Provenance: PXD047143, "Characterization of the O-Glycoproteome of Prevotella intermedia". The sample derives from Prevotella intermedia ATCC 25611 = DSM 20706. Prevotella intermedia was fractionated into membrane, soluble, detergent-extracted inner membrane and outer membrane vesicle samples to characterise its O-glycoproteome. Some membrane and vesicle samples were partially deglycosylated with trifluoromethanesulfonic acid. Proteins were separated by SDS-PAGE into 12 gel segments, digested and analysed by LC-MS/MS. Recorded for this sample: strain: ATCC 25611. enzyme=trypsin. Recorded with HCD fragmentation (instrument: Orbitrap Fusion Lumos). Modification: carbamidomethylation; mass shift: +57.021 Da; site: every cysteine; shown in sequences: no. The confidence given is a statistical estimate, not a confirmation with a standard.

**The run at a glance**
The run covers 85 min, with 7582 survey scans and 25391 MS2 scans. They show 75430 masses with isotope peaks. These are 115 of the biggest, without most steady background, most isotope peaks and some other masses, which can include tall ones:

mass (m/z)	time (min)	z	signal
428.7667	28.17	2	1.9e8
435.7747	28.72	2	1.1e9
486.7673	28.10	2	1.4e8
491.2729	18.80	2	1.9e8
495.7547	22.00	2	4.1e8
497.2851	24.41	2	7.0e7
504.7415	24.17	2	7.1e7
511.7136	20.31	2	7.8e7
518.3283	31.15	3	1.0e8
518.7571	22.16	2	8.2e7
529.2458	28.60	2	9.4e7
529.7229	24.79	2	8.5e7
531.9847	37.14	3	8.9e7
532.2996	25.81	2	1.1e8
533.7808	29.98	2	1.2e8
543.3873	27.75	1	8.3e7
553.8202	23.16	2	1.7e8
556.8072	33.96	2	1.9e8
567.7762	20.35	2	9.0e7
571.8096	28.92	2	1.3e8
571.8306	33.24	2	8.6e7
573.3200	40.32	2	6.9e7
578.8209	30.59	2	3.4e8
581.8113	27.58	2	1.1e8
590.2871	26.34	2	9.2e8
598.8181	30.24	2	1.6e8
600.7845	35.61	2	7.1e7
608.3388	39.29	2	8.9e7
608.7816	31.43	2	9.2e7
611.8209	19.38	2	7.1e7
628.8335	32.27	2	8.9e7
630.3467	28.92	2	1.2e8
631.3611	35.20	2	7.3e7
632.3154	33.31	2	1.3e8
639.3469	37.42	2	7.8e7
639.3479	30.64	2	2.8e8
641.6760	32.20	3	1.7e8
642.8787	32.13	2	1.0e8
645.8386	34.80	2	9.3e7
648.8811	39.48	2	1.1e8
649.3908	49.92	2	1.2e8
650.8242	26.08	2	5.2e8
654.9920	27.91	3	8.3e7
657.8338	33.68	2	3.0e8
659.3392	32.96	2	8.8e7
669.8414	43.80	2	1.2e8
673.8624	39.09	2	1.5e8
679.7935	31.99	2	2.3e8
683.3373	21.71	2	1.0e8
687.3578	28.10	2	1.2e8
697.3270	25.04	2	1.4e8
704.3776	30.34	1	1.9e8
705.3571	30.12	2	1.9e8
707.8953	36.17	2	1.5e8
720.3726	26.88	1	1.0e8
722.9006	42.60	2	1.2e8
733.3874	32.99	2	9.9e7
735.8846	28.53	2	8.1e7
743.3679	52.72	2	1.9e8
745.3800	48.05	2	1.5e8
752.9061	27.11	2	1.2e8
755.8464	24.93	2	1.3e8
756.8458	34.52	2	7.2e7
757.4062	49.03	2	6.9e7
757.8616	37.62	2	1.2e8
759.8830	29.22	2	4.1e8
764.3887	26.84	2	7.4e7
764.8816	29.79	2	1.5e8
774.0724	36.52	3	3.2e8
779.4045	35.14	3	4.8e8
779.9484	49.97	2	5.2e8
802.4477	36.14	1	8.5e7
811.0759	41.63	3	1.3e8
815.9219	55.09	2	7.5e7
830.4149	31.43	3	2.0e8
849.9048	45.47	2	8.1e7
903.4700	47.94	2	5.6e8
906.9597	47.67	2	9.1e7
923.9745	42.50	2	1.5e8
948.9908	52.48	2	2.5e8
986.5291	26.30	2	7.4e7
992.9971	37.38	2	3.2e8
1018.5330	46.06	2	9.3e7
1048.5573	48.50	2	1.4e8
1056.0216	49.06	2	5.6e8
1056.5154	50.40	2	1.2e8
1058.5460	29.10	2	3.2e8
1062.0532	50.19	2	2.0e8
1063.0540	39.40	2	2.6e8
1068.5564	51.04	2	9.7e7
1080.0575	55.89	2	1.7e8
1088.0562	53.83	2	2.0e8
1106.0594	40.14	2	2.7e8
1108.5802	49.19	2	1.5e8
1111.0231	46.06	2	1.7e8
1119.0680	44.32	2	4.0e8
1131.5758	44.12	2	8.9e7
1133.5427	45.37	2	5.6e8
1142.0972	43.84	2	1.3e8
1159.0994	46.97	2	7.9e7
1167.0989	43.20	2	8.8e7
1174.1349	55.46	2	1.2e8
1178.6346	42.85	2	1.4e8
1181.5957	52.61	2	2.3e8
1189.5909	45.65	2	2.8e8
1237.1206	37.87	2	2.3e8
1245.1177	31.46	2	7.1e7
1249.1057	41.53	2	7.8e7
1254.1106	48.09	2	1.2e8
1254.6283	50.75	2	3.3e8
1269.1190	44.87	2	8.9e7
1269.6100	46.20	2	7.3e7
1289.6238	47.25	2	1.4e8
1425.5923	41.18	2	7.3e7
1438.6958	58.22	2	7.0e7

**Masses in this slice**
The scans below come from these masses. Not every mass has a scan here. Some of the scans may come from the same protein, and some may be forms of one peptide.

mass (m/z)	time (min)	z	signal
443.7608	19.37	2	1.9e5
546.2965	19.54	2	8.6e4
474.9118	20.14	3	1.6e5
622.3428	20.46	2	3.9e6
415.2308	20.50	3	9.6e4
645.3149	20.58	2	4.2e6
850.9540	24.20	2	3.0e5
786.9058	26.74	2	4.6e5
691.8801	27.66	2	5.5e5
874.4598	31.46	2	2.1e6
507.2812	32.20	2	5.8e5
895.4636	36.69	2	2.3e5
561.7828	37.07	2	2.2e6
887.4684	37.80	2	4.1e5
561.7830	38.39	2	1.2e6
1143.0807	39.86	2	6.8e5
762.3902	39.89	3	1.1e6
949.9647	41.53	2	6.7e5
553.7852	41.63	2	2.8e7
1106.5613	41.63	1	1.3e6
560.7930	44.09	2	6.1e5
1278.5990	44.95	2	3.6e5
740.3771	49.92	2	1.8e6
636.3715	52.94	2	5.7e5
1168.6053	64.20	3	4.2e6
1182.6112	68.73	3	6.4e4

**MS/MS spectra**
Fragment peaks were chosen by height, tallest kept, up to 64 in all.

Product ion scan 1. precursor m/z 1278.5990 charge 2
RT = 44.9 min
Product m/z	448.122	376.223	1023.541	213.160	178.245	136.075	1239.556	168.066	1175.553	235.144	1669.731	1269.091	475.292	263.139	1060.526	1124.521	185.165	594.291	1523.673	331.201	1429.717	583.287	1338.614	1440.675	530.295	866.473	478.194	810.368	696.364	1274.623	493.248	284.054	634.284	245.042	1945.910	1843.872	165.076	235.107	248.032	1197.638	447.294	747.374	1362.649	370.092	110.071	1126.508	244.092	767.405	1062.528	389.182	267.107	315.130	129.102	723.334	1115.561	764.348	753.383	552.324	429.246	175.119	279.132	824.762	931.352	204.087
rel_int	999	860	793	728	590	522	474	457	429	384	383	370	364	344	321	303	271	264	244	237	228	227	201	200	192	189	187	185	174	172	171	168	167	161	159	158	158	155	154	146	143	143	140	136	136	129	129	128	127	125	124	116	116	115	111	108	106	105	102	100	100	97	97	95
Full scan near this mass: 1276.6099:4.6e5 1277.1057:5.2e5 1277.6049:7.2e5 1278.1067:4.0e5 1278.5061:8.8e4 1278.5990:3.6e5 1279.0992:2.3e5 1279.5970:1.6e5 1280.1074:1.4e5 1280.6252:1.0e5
Assignment: ETIEHTANNDTMTMVVALSYSAR with an M+2 precursor (prob. 85%)
Protein: Isoprenyl transferase (CLI71_04430, A0A2A6EGG3)
Labelled peaks:
175.119 y(1)
583.287 y(5)
696.364 y(6)
767.405 y(7)
866.473 y(8)
1197.638 y(11)
1429.717 y(13)
1843.872 y(17)
1269.091 precursor-NH3²⁺
110.071 immonium H
136.075 immonium Y

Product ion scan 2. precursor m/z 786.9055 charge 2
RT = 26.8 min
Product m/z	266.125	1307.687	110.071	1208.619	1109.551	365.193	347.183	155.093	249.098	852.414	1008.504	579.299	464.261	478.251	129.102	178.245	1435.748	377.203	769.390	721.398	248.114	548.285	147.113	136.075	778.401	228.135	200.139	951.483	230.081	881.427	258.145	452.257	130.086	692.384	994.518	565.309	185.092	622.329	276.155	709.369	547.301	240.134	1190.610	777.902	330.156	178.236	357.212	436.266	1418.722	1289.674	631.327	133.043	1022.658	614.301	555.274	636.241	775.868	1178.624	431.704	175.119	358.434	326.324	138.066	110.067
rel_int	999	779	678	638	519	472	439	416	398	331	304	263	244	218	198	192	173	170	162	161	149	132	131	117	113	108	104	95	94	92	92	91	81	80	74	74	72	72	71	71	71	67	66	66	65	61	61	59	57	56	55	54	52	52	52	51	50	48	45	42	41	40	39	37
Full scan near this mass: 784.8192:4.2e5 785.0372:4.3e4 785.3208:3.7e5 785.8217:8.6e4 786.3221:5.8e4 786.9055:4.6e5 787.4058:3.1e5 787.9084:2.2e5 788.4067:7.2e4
Assignment: HQVVTGVCLTTTEK (prob. 99%)
Protein: dTTP/UTP pyrophosphatase (maf, A0A2M8TJF2)
Labelled peaks:
147.113 y(1)
276.155 y(2)
377.203 y(3)
478.251 y(4)
579.299 y(5)
692.384 y(6)
852.414 y(7)
951.483 y(8)
1008.504 y(9)
1109.551 y(10)
555.274 y(10)²⁺
1208.619 y(11)
1307.687 y(12)
1435.748 y(13)
266.125 b(2)
365.193 b(3)
464.261 b(4)
565.309 b(5)
622.329 b(6)
721.398 b(7)
881.427 b(8)
994.518 b(9)
548.285 b(10)²⁺
129.102 y(1)-H2O
130.086 y(1)-NH3
258.145 y(2)-H2O
1190.610 y(11)-H2O
1289.674 y(12)-H2O
1418.722 y(13)-NH3
709.369 y(13)-H2O²⁺
248.114 b(2)-H2O
249.098 b(2)-NH3
347.183 b(3)-H2O
547.301 b(5)-H2O
436.266 a(4)
777.902 precursor-H2O²⁺
200.139 internal QV-CO
228.135 internal QV
357.212 internal VVTG
110.071 immonium H
133.043 immonium C(cam)
778.401 precursor-H2O²⁺ 13C

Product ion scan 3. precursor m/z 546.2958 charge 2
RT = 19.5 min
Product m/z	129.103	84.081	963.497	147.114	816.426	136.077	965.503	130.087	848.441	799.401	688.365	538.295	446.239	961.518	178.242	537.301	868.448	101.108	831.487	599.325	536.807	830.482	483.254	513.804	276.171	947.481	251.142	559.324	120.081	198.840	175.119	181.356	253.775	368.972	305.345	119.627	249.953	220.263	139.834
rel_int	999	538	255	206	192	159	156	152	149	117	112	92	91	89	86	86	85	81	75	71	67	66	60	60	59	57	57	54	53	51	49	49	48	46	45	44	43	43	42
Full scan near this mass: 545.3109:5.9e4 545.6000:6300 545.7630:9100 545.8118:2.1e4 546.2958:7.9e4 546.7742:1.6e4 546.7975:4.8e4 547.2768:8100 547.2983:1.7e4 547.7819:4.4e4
Assignment: KFQEINNAK (prob. 99%)
Protein: Molecular chaperone DjlA (CTM62_03310, A0A2D3L5K4)
Labelled peaks:
147.114 y(1)
446.239 y(4)
559.324 y(5)
688.365 y(6)
816.426 y(7)
963.497 y(8)
276.171 b(2)
129.103 y(1)-H2O
130.087 y(1)-NH3
799.401 y(7)-NH3
101.108 a(1)
84.081 immonium K-NH3
120.081 immonium F

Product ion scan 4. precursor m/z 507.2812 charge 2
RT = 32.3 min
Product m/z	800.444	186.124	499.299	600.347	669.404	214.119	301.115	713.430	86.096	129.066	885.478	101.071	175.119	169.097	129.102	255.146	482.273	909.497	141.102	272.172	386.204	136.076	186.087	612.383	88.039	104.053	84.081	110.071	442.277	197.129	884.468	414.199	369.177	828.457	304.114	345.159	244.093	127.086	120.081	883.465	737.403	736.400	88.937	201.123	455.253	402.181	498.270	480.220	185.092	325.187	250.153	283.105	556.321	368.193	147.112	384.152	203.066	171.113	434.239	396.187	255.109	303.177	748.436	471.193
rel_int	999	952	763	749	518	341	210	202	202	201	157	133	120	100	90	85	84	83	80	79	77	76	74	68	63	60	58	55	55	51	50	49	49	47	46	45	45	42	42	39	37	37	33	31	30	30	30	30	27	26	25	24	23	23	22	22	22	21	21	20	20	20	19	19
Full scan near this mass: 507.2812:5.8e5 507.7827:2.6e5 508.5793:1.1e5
Assignment: NVMGLPVQR (prob. 99%)
Protein: dTTP/UTP pyrophosphatase (maf, A0A2M8TJF2)
Labelled peaks:
175.119 y(1)
303.177 y(2)
499.299 y(4)
250.153 y(4)²⁺
612.383 y(5)
669.404 y(6)
800.444 y(7)
214.119 b(2)
345.159 b(3)
402.181 b(4)
482.273 y(4)-NH3
186.124 a(2)
171.113 internal GL
197.129 internal PV
325.187 internal PVQ
86.096 immonium L/I
101.071 immonium Q
104.053 immonium M

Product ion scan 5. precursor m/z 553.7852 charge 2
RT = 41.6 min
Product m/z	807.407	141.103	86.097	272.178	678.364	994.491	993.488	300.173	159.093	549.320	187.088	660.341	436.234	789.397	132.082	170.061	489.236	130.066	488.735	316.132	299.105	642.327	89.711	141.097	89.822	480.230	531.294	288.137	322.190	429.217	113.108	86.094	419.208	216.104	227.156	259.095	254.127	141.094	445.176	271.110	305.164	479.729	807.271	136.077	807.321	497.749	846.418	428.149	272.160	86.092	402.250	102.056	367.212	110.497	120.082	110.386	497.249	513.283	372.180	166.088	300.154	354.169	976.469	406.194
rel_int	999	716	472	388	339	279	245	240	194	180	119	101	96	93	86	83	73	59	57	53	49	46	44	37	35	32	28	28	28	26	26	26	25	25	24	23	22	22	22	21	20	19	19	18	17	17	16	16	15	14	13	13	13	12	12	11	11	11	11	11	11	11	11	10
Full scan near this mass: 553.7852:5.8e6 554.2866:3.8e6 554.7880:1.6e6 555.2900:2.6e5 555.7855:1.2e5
Assignment: IWEELNRF (prob. 99%)
Protein: dTTP/UTP pyrophosphatase (maf, A0A2M8TJF2)
Labelled peaks:
166.088 y(1)
322.190 y(2)
436.234 y(3)
549.320 y(4)
678.364 y(5)
807.407 y(6)
993.488 y(7)
497.249 y(7)²⁺
300.173 b(2)
429.217 b(3)
305.164 y(2)-NH3
419.208 y(3)-NH3
789.397 y(6)-H2O
976.469 y(7)-NH3
488.735 y(7)-NH3²⁺
272.178 a(2)
259.095 internal EE
288.137 internal WE-CO
316.132 internal WE
354.169 internal EEL-H2O
372.180 internal EEL
445.176 internal WEE
513.283 internal ELNR
86.097 immonium L/I
102.056 immonium E
120.082 immonium F
159.093 immonium W
994.491 y(7) 13C

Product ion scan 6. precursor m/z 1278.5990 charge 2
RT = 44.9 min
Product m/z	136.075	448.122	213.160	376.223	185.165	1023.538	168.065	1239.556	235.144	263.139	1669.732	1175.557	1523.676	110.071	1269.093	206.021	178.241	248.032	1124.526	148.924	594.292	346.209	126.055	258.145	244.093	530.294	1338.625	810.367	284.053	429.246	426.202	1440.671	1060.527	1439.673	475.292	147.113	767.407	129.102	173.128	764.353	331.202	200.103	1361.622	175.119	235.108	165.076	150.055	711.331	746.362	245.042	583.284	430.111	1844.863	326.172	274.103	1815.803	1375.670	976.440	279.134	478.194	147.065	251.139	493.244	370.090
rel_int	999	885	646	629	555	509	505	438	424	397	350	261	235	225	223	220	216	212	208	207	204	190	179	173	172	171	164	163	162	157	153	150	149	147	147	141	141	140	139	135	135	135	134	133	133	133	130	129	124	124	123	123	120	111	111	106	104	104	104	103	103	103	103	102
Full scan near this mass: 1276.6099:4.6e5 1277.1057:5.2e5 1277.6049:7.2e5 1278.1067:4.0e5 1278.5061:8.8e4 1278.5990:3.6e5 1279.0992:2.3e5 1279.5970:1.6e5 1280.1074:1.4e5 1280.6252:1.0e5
Assignment: ETIEHTANNDTMTMVVALSYSAR with an M+2 precursor (prob. 30%); else ETIEHTANN[Deamidated]DTMTMVVALSYSAR with an M+1 precursor (prob. 15%); else ETIEHTAN[Deamidated]NDTMTMVVALSYSAR with an M+1 precursor (prob. 10%)
The 1 Da shift has two readings: isotope or deamidation.
Protein: Isoprenyl transferase (CLI71_04430, A0A2A6EGG3), if the peptide is right
Labelled peaks, assuming the first:
175.119 y(1)
583.284 y(5)
767.407 y(7)
711.331 b(6)
326.172 b(3)-H2O
764.353 b(7)-H2O
1269.093 precursor-NH3²⁺
110.071 immonium H
136.075 immonium Y

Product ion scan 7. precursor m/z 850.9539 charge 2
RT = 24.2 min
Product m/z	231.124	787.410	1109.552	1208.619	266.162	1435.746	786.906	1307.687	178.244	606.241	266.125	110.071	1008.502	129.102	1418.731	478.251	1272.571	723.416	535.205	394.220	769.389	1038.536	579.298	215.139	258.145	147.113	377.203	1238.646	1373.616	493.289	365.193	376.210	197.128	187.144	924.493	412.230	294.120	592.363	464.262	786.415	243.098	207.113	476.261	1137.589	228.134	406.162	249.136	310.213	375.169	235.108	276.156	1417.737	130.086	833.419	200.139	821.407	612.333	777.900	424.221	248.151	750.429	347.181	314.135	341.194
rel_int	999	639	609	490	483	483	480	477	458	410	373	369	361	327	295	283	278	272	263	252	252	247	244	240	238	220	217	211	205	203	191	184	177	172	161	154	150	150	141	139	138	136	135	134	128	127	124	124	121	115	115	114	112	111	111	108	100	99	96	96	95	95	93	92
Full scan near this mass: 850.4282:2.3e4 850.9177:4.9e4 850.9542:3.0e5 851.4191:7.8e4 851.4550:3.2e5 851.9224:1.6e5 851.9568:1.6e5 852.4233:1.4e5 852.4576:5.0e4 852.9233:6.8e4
Relative to scan 2, the neutral mass is about 128.10 Da heavier. Shared peaks include scan 2's y(3), y(4), y(5), y(9), y(10), y(11), y(12) and y(13). Moved by the same mass, divided by the ion's charge: scan 2's b(2) to 394.220 (b(3) here), b(3) to 493.289 (b(4) here), b(4) to 592.363 (b(5) here), b(6) to 750.429 (b(7) here), b(10)²⁺ to 612.333 (b(11)²⁺ here).
Assignment: KHQVVTGVCLTTTEK (prob. 99%)
Protein: dTTP/UTP pyrophosphatase (maf, A0A2M8TJF2)
Labelled peaks:
147.113 y(1)
276.156 y(2)
377.203 y(3)
478.251 y(4)
579.298 y(5)
1008.502 y(9)
1109.552 y(10)
1208.619 y(11)
1307.687 y(12)
1435.746 y(13)
786.906 y(14)²⁺
266.162 b(2)
394.220 b(3)
493.289 b(4)
592.363 b(5)
750.429 b(7)
612.333 b(11)²⁺
777.900 b(14)²⁺
129.102 y(1)-H2O
130.086 y(1)-NH3
258.145 y(2)-H2O
1417.737 y(13)-H2O
1418.731 y(13)-NH3
248.151 b(2)-H2O
249.136 b(2)-NH3
376.210 b(3)-H2O
476.261 b(4)-NH3
769.389 b(14)-NH3²⁺
187.144 internal LT-CO
197.128 internal LT-H2O
200.139 internal QV-CO
215.139 internal LT
228.134 internal QV
266.125 internal HQ
365.193 internal HQV
375.169 internal CLT
464.262 internal HQVV
110.071 immonium H
787.410 y(14)²⁺ 13C

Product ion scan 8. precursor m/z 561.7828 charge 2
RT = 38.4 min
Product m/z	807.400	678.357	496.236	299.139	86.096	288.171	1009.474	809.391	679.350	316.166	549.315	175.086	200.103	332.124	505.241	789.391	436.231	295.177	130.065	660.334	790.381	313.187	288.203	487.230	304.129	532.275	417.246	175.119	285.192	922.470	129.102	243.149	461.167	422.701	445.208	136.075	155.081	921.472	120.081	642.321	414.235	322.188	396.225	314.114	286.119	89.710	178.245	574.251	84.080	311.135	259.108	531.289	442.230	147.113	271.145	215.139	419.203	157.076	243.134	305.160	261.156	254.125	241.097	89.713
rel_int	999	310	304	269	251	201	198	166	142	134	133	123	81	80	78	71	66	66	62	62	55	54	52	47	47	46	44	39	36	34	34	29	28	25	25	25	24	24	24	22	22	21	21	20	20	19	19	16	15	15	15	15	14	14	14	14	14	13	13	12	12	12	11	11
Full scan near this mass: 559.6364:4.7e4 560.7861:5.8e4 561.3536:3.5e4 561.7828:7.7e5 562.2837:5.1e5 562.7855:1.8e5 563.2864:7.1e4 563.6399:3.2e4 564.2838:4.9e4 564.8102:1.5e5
Against scan 5, this peptide measures about 16.00 Da heavier. The peaks in common include scan 5's y(2), y(3), y(4), y(5) and y(6). Moved by the same mass, divided by the ion's charge: scan 5's b(2) to 316.166, b(3) to 445.208, y(7) to 1009.474, y(7)²⁺ to 505.241.
Assignment: IW[Oxidation]EELNRF (prob. 90%)
Protein: dTTP/UTP pyrophosphatase (maf, A0A2M8TJF2)
Labelled peaks:
322.188 y(2)
436.231 y(3)
549.315 y(4)
678.357 y(5)
807.400 y(6)
1009.474 y(7)
505.241 y(7)²⁺
316.166 b(2)
445.208 b(3)
574.251 b(4)
305.160 y(2)-NH3
419.203 y(3)-NH3
789.391 y(6)-H2O
790.381 y(6)-NH3
496.236 y(7)-H2O²⁺
288.171 a(2)
215.139 internal EL-CO
243.134 internal EL
304.129 internal W[Oxidation]E-CO
314.114 internal W[Oxidation]E-H2O
332.124 internal W[Oxidation]E
461.167 internal W[Oxidation]EE
86.096 immonium L/I
120.081 immonium F

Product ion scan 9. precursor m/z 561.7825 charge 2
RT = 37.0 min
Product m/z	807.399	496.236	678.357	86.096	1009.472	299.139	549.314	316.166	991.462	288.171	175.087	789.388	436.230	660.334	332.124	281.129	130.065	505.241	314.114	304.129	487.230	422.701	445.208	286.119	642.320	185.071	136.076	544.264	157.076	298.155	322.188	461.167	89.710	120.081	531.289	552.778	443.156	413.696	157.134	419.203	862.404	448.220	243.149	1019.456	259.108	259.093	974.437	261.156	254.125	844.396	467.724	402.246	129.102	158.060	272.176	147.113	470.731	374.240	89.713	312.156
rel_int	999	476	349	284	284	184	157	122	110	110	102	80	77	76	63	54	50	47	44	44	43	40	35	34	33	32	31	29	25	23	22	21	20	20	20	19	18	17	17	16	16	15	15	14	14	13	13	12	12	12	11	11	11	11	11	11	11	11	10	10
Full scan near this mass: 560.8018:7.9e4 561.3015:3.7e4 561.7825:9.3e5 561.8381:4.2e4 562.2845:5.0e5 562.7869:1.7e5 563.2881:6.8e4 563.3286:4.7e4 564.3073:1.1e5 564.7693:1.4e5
Same precursor as scan 8. Shared peaks include that scan's b(3), y(2), y(3), y(4), y(5), y(6), y(7) and y(7)²⁺.
Assignment: IW[Oxidation]EELNRF (prob. 90%)
Protein: dTTP/UTP pyrophosphatase (maf, A0A2M8TJF2)
Labelled peaks:
322.188 y(2)
436.230 y(3)
549.314 y(4)
678.357 y(5)
807.399 y(6)
1009.472 y(7)
505.241 y(7)²⁺
316.166 b(2)
445.208 b(3)
419.203 y(3)-NH3
789.388 y(6)-H2O
991.462 y(7)-H2O
496.236 y(7)-H2O²⁺
298.155 b(2)-H2O
470.731 b(7)-NH3²⁺
288.171 a(2)
552.778 precursor-H2O²⁺
259.093 internal EE
304.129 internal W[Oxidation]E-CO
314.114 internal W[Oxidation]E-H2O
332.124 internal W[Oxidation]E
443.156 internal W[Oxidation]EE-H2O
461.167 internal W[Oxidation]EE
86.096 immonium L/I
120.081 immonium F

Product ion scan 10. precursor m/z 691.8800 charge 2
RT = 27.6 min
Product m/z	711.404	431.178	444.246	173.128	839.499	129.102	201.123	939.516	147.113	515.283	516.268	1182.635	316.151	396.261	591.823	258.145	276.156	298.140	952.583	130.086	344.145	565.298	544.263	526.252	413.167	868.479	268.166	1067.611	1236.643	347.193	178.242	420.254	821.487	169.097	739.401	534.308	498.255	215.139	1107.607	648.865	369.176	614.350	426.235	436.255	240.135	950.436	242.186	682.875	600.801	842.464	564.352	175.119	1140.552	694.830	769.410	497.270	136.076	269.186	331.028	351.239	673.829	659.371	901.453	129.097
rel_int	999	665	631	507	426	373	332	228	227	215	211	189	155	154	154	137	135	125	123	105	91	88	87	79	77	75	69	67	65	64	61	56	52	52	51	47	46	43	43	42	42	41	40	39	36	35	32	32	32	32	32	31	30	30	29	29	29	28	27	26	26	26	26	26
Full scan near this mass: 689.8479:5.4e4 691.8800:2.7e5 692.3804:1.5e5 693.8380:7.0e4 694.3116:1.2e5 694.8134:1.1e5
Assignment: SLDDIKPVAPAEK (prob. 99%)
Protein: a variant or close relative of DUF5689 domain-containing protein (CUB97_01390, A0A2M8M767)
Labelled peaks:
147.113 y(1)
276.156 y(2)
347.193 y(3)
444.246 y(4)
515.283 y(5)
614.350 y(6)
711.404 y(7)
839.499 y(8)
420.254 y(8)²⁺
952.583 y(9)
1067.611 y(10)
534.308 y(10)²⁺
1182.635 y(11)
591.823 y(11)²⁺
201.123 b(2)
316.151 b(3)
431.178 b(4)
544.263 b(5)
769.410 b(7)
868.479 b(8)
939.516 b(9)
1107.607 b(11)
1236.643 b(12)
129.102 y(1)-H2O
130.086 y(1)-NH3
258.145 y(2)-H2O
426.235 y(4)-H2O
497.270 y(5)-H2O
498.255 y(5)-NH3
821.487 y(8)-H2O
298.140 b(3)-H2O
413.167 b(4)-H2O
526.252 b(5)-H2O
173.128 a(2)
516.268 a(5)
682.875 precursor-H2O²⁺
169.097 internal AP
240.135 internal APA
242.186 internal IK
268.166 internal PVA
344.145 internal LDD
369.176 internal APAE
396.261 internal KPVA
436.255 internal PVAPA
565.298 internal PVAPAE

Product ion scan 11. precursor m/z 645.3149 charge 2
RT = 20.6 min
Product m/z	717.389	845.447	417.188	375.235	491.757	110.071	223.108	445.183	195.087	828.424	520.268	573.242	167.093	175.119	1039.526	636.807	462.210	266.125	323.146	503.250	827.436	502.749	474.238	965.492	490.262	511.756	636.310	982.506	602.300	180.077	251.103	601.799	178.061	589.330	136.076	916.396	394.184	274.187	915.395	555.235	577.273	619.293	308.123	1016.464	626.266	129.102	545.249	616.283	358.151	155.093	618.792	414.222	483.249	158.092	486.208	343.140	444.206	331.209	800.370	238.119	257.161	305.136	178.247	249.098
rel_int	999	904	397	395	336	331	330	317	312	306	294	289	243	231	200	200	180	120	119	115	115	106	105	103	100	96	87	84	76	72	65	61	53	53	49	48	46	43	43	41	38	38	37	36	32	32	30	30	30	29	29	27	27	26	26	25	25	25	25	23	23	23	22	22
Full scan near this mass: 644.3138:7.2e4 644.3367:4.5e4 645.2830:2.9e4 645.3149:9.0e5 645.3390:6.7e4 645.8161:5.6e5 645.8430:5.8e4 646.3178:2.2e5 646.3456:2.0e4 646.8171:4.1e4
Assignment: SYGHQAGVDTVR (prob. 99%)
Protein: Isoprenyl transferase (CLI71_04430, A0A2A6EGG3)
Labelled peaks:
175.119 y(1)
274.187 y(2)
375.235 y(3)
490.262 y(4)
589.330 y(5)
717.389 y(7)
845.447 y(8)
982.506 y(9)
491.757 y(9)²⁺
1039.526 y(10)
520.268 y(10)²⁺
601.799 y(11)²⁺
251.103 b(2)
308.123 b(3)
445.183 b(4)
573.242 b(5)
800.370 b(8)
915.395 b(9)
158.092 y(1)-NH3
257.161 y(2)-NH3
827.436 y(8)-H2O
828.424 y(8)-NH3
414.222 y(8)-H2O²⁺
483.249 y(9)-NH3²⁺
511.756 y(10)-NH3²⁺
555.235 b(5)-H2O
626.266 b(6)-H2O
223.108 a(2)
417.188 a(4)
545.249 a(5)
636.310 precursor-H2O²⁺
636.807 precursor-NH3²⁺
167.093 internal GH-CO
195.087 internal GH
266.125 internal HQ
323.146 internal GHQ
358.151 internal YGH
394.184 internal GHQA
486.208 internal YGHQ
110.071 immonium H
136.076 immonium Y
602.300 y(11)²⁺ 13C
916.396 b(9) 13C

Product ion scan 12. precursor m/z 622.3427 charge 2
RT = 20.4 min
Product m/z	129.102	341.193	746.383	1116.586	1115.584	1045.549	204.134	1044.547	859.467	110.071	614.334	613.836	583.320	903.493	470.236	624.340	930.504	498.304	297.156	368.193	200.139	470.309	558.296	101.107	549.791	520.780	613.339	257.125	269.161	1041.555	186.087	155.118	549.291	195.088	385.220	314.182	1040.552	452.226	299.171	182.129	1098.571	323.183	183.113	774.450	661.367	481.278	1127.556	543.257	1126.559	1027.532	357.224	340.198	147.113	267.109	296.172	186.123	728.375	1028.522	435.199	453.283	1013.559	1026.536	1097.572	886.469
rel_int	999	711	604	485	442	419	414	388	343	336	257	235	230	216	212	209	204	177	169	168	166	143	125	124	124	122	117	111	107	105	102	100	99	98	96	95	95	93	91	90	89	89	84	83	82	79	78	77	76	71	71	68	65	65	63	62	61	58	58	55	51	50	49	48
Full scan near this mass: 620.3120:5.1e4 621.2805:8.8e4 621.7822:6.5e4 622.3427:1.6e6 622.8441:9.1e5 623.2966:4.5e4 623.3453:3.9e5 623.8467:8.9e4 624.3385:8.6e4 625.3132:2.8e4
Assignment: KANAIYLEHGK (prob. 90%)
Protein: 2-oxoacid:ferredoxin oxidoreductase subunit beta (CTI16_08245, A0A1P8JJ10)
Labelled peaks:
147.113 y(1)
204.134 y(2)
341.193 y(3)
470.236 y(4)
583.320 y(5)
746.383 y(6)
859.467 y(7)
930.504 y(8)
1044.547 y(9)
1115.584 y(10)
558.296 y(10)²⁺
200.139 b(2)
314.182 b(3)
385.220 b(4)
498.304 b(5)
661.367 b(6)
774.450 b(7)
903.493 b(8)
1040.552 b(9)
520.780 b(9)²⁺
1097.572 b(10)
549.291 b(10)²⁺
129.102 y(1)-H2O
186.123 y(2)-H2O
323.183 y(3)-H2O
452.226 y(4)-H2O
728.375 y(6)-H2O
1026.536 y(9)-H2O
182.129 b(2)-H2O
183.113 b(2)-NH3
296.172 b(3)-H2O
297.156 b(3)-NH3
368.193 b(4)-NH3
481.278 b(5)-NH3
886.469 b(8)-NH3
101.107 a(1)
357.224 a(4)
470.309 a(5)
613.339 precursor-H2O²⁺
613.836 precursor-NH3²⁺
186.087 internal AN
195.088 internal HG
257.125 internal ANA
267.109 internal EH
299.171 internal NAI
543.257 internal YLEH
110.071 immonium H
549.791 b(10)²⁺ 13C
614.334 precursor-NH3²⁺ 13C
1041.555 b(9) 13C
1045.549 y(9) 13C
1116.586 y(10) 13C

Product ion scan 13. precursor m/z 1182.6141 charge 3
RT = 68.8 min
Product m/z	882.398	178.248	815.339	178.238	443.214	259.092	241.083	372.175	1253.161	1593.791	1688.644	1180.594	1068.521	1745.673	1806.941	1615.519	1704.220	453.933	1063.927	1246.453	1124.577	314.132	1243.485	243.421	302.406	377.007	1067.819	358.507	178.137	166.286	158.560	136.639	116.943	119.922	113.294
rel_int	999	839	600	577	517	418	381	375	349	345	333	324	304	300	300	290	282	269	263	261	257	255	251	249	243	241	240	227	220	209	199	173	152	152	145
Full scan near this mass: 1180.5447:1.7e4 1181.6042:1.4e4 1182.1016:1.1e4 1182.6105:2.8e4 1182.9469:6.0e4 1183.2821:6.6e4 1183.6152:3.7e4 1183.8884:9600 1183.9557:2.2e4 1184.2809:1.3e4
Assignment: [Acetyl]-DTIAENELIITADTVVIVGNEILGKPHDDAEAK (prob. 40%)
Protein: dTTP/UTP pyrophosphatase (maf, A0A2M8TJF2), if the peptide is right
Labelled peaks:
882.398 y(8)
1180.594 y(11)
1593.791 y(15)
1253.161 y(24)²⁺
259.092 b(2)
372.175 b(3)
443.214 b(4)
815.339 b(7)
241.083 b(2)-H2O

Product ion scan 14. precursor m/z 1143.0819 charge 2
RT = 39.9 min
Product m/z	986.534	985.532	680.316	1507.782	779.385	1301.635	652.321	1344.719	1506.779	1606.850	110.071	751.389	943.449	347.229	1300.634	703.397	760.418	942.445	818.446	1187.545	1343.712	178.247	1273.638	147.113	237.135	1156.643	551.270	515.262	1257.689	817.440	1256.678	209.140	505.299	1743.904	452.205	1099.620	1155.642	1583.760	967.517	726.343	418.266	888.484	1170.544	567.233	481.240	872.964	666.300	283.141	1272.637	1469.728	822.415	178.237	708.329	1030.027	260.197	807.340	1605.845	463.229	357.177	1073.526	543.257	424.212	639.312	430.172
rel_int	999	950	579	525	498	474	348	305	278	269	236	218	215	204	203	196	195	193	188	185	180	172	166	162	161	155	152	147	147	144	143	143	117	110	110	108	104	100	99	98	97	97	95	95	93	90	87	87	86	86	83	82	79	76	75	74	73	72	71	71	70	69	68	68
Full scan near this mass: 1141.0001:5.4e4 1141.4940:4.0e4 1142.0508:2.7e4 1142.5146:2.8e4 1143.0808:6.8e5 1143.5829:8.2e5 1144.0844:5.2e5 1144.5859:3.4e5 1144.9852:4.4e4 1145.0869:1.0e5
Assignment: IDAGWHVYSTGLPAGGPTSASIK (prob. 99%)
Protein: Thiol:disulfide interchange protein (CTM59_03730, A0A2D3L8S4)
Labelled peaks:
147.113 y(1)
260.197 y(2)
347.229 y(3)
418.266 y(4)
505.299 y(5)
703.397 y(7)
760.418 y(8)
817.440 y(9)
888.484 y(10)
985.532 y(11)
1155.642 y(13)
1256.678 y(14)
1343.712 y(15)
1506.779 y(16)
1605.845 y(17)
357.177 b(4)
543.257 b(5)
680.316 b(6)
779.385 b(7)
942.445 b(8)
1187.545 b(11)
1300.634 b(12)
967.517 y(11)-H2O
515.262 a(5)
652.321 a(6)
751.389 a(7)
1272.637 a(12)
209.140 internal HV-CO
237.135 internal HV
283.141 internal PAGG
430.172 internal DAGW
452.205 internal AGWH
481.240 internal PAGGPT
110.071 immonium H
943.449 b(8) 13C
986.534 y(11) 13C
1257.689 y(14) 13C

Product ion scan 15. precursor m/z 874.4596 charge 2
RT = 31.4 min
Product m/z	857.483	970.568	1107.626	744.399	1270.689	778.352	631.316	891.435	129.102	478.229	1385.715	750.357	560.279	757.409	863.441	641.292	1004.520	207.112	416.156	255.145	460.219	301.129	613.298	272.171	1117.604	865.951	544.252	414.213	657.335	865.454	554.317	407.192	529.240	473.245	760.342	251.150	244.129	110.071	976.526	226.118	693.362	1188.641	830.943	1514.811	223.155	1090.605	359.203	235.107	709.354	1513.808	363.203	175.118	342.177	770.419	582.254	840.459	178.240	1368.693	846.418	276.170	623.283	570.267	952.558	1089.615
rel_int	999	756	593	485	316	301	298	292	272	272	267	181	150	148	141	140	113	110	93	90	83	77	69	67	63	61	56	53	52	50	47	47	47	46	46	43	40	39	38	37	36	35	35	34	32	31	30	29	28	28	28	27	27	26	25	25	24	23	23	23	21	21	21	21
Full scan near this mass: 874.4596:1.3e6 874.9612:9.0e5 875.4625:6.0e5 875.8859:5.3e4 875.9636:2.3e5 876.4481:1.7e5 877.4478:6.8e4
Assignment: SFKDYHIILASNSPR (prob. 99%)
Protein: dTTP/UTP pyrophosphatase (maf, A0A2M8TJF2)
Labelled peaks:
175.118 y(1)
272.171 y(2)
359.203 y(3)
473.245 y(4)
560.279 y(5)
631.316 y(6)
744.399 y(7)
857.483 y(8)
970.568 y(9)
1107.626 y(10)
554.317 y(10)²⁺
1270.689 y(11)
1385.715 y(12)
693.362 y(12)²⁺
1513.808 y(13)
757.409 y(13)²⁺
830.943 y(14)²⁺
235.107 b(2)
363.203 b(3)
478.229 b(4)
641.292 b(5)
778.352 b(6)
891.435 b(7)
1004.520 b(8)
1117.604 b(9)
1188.641 b(10)
255.145 y(2)-NH3
342.177 y(3)-NH3
840.459 y(8)-NH3
952.558 y(9)-H2O
1089.615 y(10)-H2O
1090.605 y(10)-NH3
1368.693 y(12)-NH3
460.219 b(4)-H2O
623.283 b(5)-H2O
760.342 b(6)-H2O
207.112 a(2)
613.298 a(5)
750.357 a(6)
863.441 a(7)
976.526 a(8)
865.454 precursor-H2O²⁺
865.951 precursor-NH3²⁺
223.155 internal HI-CO
244.129 internal KD
251.150 internal HI
276.170 internal FK
301.129 internal YH
407.192 internal KDY
414.213 internal YHI
416.156 internal DYH
529.240 internal DYHI
544.252 internal KDYH
110.071 immonium H
1514.811 y(13) 13C

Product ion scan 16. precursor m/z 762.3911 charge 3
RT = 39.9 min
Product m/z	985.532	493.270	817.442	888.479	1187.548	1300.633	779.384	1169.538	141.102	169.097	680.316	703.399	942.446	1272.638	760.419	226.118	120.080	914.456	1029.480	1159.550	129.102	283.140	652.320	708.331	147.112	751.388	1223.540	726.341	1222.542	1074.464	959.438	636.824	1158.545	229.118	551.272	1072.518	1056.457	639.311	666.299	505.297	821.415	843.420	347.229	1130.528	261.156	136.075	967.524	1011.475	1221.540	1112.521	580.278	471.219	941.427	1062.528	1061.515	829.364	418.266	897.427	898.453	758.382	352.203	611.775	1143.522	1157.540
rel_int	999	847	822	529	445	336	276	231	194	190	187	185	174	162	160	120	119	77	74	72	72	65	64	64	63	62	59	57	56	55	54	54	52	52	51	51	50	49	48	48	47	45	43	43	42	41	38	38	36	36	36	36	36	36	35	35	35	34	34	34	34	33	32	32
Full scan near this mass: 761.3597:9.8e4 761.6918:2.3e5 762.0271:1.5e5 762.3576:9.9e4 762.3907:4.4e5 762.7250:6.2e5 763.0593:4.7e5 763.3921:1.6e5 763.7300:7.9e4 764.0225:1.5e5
The same neutral mass as scan 14, in a different charge state and at about the same time. The peaks in common include that scan's y(3), y(4), y(5), y(7), y(8), y(9), y(10) and y(11).
Assignment: IDAGWHVYSTGLPAGGPTSASIK (prob. 99%)
Protein: Thiol:disulfide interchange protein (CTM59_03730, A0A2D3L8S4)
Labelled peaks:
147.112 y(1)
347.229 y(3)
418.266 y(4)
505.297 y(5)
703.399 y(7)
352.203 y(7)²⁺
760.419 y(8)
817.442 y(9)
888.479 y(10)
985.532 y(11)
493.270 y(11)²⁺
229.118 b(2)
680.316 b(6)
779.384 b(7)
942.446 b(8)
1029.480 b(9)
1130.528 b(10)
1187.548 b(11)
1300.633 b(12)
129.102 y(1)-H2O
967.524 y(11)-H2O
1011.475 b(9)-H2O
1112.521 b(10)-H2O
1169.538 b(11)-H2O
652.320 a(6)
751.388 a(7)
914.456 a(8)
1159.550 a(11)
1272.638 a(12)
141.102 internal PA-CO
169.097 internal PA
226.118 internal PAG
283.140 internal PAGG
136.075 immonium Y

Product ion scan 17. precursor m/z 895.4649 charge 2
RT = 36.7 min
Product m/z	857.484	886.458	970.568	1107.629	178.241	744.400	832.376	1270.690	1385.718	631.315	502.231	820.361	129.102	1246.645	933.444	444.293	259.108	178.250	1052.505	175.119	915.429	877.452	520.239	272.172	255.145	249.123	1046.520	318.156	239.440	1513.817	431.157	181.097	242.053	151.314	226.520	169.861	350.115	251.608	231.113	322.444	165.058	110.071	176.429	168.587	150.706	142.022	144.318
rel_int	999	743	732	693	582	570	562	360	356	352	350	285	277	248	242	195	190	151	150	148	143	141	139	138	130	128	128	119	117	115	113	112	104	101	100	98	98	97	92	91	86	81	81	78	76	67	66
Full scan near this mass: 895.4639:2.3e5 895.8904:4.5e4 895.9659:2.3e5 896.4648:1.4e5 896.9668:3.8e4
Compared with scan 15, the neutral mass is about 42.01 Da heavier. Recurring here: scan 15's y(6), y(7), y(8), y(9), y(10), y(11), y(12) and y(13). Moved by the same mass: scan 15's b(4) to 520.239, b(6) to 820.361, b(7) to 933.444, b(8) to 1046.520.
Assignment: [Acetyl]-SFKDYHIILASNSPR (prob. 99%)
Protein: dTTP/UTP pyrophosphatase (maf, A0A2M8TJF2)
Labelled peaks:
175.119 y(1)
272.172 y(2)
631.315 y(6)
744.400 y(7)
857.484 y(8)
970.568 y(9)
1107.629 y(10)
1270.690 y(11)
1385.718 y(12)
1513.817 y(13)
520.239 b(4)
820.361 b(6)
933.444 b(7)
1046.520 b(8)
255.145 y(2)-NH3
259.108 b(2)-H2O
502.231 b(4)-H2O
915.429 b(7)-H2O
249.123 a(2)
886.458 precursor-H2O²⁺
110.071 immonium H

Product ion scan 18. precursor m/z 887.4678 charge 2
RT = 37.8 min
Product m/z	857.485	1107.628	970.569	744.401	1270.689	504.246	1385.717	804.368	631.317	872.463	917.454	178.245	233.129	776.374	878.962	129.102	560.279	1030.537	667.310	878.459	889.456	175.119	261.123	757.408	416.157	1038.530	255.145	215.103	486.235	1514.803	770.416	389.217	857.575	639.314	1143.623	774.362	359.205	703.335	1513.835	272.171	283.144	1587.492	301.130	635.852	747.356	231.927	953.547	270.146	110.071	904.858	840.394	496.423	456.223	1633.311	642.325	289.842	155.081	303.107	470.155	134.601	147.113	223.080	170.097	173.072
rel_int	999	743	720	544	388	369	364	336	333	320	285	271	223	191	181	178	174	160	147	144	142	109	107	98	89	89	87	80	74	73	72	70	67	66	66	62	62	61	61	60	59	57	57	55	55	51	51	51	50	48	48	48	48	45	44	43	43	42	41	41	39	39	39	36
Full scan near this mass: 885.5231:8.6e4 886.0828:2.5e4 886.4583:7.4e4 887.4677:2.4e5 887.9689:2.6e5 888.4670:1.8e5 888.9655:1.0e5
Relative to scan 15, this peptide measures about 26.02 Da heavier. Recurring here: scan 15's y(6), y(7), y(8), y(9), y(10), y(11), y(12) and y(13)²⁺. Moved by the same mass: scan 15's b(2) to 261.123, b(3) to 389.217, b(4) to 504.246, b(5) to 667.310, b(6) to 804.368.
Assignment: [Delta:H(2)C(2)]-SFKDYHIILASNSPR (prob. 90%)
Protein: dTTP/UTP pyrophosphatase (maf, A0A2M8TJF2)
Labelled peaks:
175.119 y(1)
272.171 y(2)
359.205 y(3)
560.279 y(5)
631.317 y(6)
744.401 y(7)
857.485 y(8)
970.569 y(9)
1107.628 y(10)
1270.689 y(11)
635.852 y(11)²⁺
1385.717 y(12)
757.408 y(13)²⁺
261.123 b(2)
389.217 b(3)
504.246 b(4)
667.310 b(5)
804.368 b(6)
917.454 b(7)
1030.537 b(8)
1143.623 b(9)
255.145 y(2)-NH3
456.223 y(4)-NH3
953.547 y(9)-NH3
486.235 b(4)-H2O
233.129 a(2)
639.314 a(5)
776.374 a(6)
889.456 a(7)
878.459 precursor-H2O²⁺
878.962 precursor-NH3²⁺
301.130 internal YH
416.157 internal DYH
110.071 immonium H

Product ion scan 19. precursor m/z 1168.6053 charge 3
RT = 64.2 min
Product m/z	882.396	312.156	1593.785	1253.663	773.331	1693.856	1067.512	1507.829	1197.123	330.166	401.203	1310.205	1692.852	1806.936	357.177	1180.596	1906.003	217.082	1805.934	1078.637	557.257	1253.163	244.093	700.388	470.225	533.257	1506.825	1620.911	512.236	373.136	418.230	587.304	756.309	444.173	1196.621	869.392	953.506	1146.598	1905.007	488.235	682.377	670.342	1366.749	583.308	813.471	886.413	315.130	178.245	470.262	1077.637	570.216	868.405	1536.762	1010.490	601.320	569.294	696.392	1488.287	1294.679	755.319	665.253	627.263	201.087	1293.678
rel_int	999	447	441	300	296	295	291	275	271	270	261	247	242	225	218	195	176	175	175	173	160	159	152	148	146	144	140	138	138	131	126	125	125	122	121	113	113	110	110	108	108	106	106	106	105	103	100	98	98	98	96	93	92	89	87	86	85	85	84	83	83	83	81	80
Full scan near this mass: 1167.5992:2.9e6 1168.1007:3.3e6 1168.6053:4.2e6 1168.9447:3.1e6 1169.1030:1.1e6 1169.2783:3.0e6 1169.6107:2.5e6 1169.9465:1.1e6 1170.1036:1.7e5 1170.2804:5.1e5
Assignment: DTIAENELIITADTVVIVGNEILGKPHDDAEAK (prob. 99%)
Protein: dTTP/UTP pyrophosphatase (maf, A0A2M8TJF2)
Labelled peaks:
418.230 y(4)
533.257 y(5)
882.396 y(8)
1010.490 y(9)
1067.512 y(10)
1180.596 y(11)
1293.678 y(12)
1536.762 y(14)
1593.785 y(15)
1692.852 y(16)
1805.934 y(17)
1905.007 y(18)
1196.621 y(23)²⁺
1253.163 y(24)²⁺
217.082 b(2)
330.166 b(3)
401.203 b(4)
773.331 b(7)
886.413 b(8)
312.156 b(3)-H2O
512.236 b(5)-H2O
627.263 b(6)-NH3
755.319 b(7)-H2O
756.309 b(7)-NH3
868.405 b(8)-H2O
869.392 b(8)-NH3
201.087 internal AE
244.093 internal EN
315.130 internal AEN
357.177 internal NEL
373.136 internal ENE
444.173 internal AENE
470.262 internal NELI
665.253 internal PHDDAE
1197.123 y(23)²⁺ 13C
1253.663 y(24)²⁺ 13C
1294.679 y(12) 13C
1693.856 y(16) 13C
1806.936 y(17) 13C
1906.003 y(18) 13C

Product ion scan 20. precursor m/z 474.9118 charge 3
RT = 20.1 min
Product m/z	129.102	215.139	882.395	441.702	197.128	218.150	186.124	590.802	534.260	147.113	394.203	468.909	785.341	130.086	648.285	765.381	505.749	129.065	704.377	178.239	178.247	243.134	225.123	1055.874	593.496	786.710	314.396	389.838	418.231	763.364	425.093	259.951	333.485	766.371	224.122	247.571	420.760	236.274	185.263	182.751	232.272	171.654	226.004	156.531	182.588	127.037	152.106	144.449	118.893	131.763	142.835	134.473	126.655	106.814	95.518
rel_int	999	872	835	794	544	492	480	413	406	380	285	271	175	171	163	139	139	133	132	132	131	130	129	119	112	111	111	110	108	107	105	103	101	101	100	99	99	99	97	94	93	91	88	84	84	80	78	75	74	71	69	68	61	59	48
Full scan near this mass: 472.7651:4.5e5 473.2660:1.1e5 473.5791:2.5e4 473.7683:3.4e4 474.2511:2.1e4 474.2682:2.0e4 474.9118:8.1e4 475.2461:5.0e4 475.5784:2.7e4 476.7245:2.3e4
Assignment: EILGKPHDDAEAK (prob. 99%)
Protein: dTTP/UTP pyrophosphatase (maf, A0A2M8TJF2)
Labelled peaks:
147.113 y(1)
218.150 y(2)
418.231 y(4)
648.285 y(6)
785.341 y(7)
882.395 y(8)
441.702 y(8)²⁺
505.749 y(9)²⁺
534.260 y(10)²⁺
590.802 y(11)²⁺
394.203 y(11)³⁺
243.134 b(2)
129.102 y(1)-H2O
130.086 y(1)-NH3
225.123 b(2)-H2O
215.139 a(2)
468.909 precursor-H2O³⁺
186.124 internal GK

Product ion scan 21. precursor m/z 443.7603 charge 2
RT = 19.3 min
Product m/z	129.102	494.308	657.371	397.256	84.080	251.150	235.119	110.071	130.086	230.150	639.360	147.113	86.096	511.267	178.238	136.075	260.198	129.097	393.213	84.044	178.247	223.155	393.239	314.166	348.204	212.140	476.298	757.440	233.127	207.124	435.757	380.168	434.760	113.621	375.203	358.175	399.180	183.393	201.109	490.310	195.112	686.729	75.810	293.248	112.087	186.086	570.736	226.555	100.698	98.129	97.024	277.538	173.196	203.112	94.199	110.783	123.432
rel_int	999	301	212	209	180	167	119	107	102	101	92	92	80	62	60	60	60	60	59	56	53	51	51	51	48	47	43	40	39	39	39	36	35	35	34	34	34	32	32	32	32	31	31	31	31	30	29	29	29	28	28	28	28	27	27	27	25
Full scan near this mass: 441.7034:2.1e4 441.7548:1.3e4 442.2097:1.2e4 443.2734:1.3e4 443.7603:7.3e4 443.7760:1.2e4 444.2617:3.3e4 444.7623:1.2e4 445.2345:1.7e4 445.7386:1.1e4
Assignment: TKYPHLK (prob. 99%)
Protein: Carboxynorspermidine/carboxyspermidine decarboxylase (nspC, A0A2D3L4M5)
Labelled peaks:
147.113 y(1)
260.198 y(2)
397.256 y(3)
494.308 y(4)
657.371 y(5)
393.239 y(6)²⁺
230.150 b(2)
393.213 b(3)
314.166 b(5)²⁺
129.102 y(1)-H2O
130.086 y(1)-NH3
476.298 y(4)-H2O
212.140 b(2)-H2O
375.203 b(3)-H2O
434.760 precursor-H2O²⁺
348.204 internal PHL
511.267 internal YPHL
84.080 immonium K-NH3
86.096 immonium L/I
110.071 immonium H
136.075 immonium Y

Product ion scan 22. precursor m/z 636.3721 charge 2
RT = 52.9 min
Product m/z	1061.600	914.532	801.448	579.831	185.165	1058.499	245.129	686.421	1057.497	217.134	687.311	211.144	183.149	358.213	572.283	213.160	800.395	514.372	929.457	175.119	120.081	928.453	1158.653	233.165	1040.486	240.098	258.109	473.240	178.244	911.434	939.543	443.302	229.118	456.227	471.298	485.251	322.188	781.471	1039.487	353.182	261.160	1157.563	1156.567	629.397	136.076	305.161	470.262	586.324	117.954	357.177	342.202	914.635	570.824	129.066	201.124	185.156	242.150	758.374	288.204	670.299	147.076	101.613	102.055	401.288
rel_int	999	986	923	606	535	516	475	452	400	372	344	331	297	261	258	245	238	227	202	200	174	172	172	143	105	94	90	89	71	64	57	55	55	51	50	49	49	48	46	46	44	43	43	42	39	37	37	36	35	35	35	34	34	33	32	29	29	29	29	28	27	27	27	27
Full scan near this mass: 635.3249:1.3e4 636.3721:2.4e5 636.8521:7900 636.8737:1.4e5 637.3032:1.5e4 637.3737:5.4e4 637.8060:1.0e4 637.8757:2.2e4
Assignment: LPFIDGDILLR (prob. 99%)
Protein: DegT/DnrJ/EryC1/StrS aminotransferase family protein (CTM58_02935, A0A2M8TT48)
Labelled peaks:
175.119 y(1)
288.204 y(2)
401.288 y(3)
514.372 y(4)
629.397 y(5)
686.421 y(6)
801.448 y(7)
914.532 y(8)
1061.600 y(9)
1158.653 y(10)
579.831 y(10)²⁺
211.144 b(2)
358.213 b(3)
471.298 b(4)
586.324 b(5)
758.374 b(7)
570.824 y(10)-H2O²⁺
183.149 a(2)
443.302 a(4)
201.124 internal ID-CO
217.134 internal PF-CO
229.118 internal ID
233.165 internal FI-CO
245.129 internal PF
261.160 internal FI
342.202 internal DIL
473.240 internal PFID
120.081 immonium F

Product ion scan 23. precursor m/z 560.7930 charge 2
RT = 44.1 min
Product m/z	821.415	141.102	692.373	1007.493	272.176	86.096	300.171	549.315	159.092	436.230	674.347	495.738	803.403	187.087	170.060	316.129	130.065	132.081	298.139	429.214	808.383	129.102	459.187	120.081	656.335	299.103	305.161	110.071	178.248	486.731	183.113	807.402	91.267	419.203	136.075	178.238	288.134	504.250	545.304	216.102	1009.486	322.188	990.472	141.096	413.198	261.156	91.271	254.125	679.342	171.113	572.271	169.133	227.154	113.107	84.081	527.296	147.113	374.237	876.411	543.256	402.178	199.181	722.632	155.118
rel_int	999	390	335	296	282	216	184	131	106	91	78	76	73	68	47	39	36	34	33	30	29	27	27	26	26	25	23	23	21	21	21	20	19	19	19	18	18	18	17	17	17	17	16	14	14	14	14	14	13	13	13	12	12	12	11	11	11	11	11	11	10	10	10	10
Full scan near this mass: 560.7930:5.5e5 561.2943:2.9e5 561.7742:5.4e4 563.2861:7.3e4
Relative to scan 5, this peptide measures about 14.02 Da heavier. Recurring here: scan 5's b(2), b(3), y(2), y(3) and y(4). Moved by the same mass, divided by the ion's charge: scan 5's y(5) to 692.373, y(6) to 821.415, y(7) to 1007.493, y(7)²⁺ to 504.250.
Assignment: IWEE[Methyl]LNRF (prob. 90%)
Protein: dTTP/UTP pyrophosphatase (maf, A0A2M8TJF2)
Labelled peaks:
322.188 y(2)
436.230 y(3)
549.315 y(4)
692.373 y(5)
821.415 y(6)
1007.493 y(7)
504.250 y(7)²⁺
300.171 b(2)
429.214 b(3)
572.271 b(4)
305.161 y(2)-NH3
419.203 y(3)-NH3
803.403 y(6)-H2O
990.472 y(7)-NH3
495.738 y(7)-NH3²⁺
272.176 a(2)
288.134 internal WE-CO
316.129 internal WE
459.187 internal WEE[Methyl]
527.296 internal E[Methyl]LNR
86.096 immonium L/I
120.081 immonium F
159.092 immonium W

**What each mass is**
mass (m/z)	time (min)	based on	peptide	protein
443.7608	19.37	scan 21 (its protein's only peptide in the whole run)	TKYPHLK	nspC (rests on one peptide)
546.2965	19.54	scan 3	KFQEINNAK	Molecular chaperone DjlA (A0A2D3L5K4)
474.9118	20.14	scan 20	EILGKPHDDAEAK	maf
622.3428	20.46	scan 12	KANAIYLEHGK	2-oxoacid:ferredoxin oxidoreductase subunit beta (A0A1P8JJ10)
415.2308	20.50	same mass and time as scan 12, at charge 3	KANAIYLEHGK	2-oxoacid:ferredoxin oxidoreductase subunit beta (A0A1P8JJ10)
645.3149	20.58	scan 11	SYGHQAGVDTVR	Isoprenyl transferase (A0A2A6EGG3)
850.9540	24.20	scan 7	KHQVVTGVCLTTTEK	maf
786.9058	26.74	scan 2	HQVVTGVCLTTTEK	maf
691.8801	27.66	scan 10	SLDDIKPVAPAEK	a variant or close relative of DUF5689 domain-containing protein (A0A2M8M767)
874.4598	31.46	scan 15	SFKDYHIILASNSPR	maf
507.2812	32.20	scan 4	NVMGLPVQR	maf
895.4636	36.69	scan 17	[Acetyl]-SFKDYHIILASNSPR	maf
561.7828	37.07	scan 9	IW[Oxidation]EELNRF	maf
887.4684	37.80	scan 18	[Delta:H(2)C(2)]-SFKDYHIILASNSPR	maf
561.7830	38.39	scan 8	IW[Oxidation]EELNRF	maf
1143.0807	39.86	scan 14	IDAGWHVYSTGLPAGGPTSASIK	Thiol:disulfide interchange protein (A0A2D3L8S4)
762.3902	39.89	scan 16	IDAGWHVYSTGLPAGGPTSASIK	Thiol:disulfide interchange protein (A0A2D3L8S4)
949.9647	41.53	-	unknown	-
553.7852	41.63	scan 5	IWEELNRF	maf
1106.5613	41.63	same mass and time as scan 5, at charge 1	IWEELNRF	maf
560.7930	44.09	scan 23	IWEE[Methyl]LNRF	maf
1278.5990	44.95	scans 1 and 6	ETIEHTANNDTMTMVVALSYSAR with an M+2 precursor	Isoprenyl transferase (A0A2A6EGG3)
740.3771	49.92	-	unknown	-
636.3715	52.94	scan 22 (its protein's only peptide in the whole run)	LPFIDGDILLR	DegT/DnrJ/EryC1/StrS aminotransferase family protein (A0A2M8TT48) (rests on one peptide)
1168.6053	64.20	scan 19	DTIAENELIITADTVVIVGNEILGKPHDDAEAK	maf
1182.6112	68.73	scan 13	[Acetyl]-DTIAENELIITADTVVIVGNEILGKPHDDAEAK (only a guess)	maf, if the peptide is right

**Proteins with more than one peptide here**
- Scans 1 and 11: 2 peptides of Isoprenyl transferase (CLI71_04430, A0A2A6EGG3). These scans cover residues 33-44 and 117-139 of its 255 residues. Scan 6 may belong here too.
- Scans 2, 4, 5, 7, 8, 9, 15, 17, 18, 19, 20 and 23: 7 peptides of dTTP/UTP pyrophosphatase (maf, A0A2M8TJF2). These scans cover residues 2-16, 63-95, 105-119 and 175-191 of its 191 residues. Scan 13 may belong here too.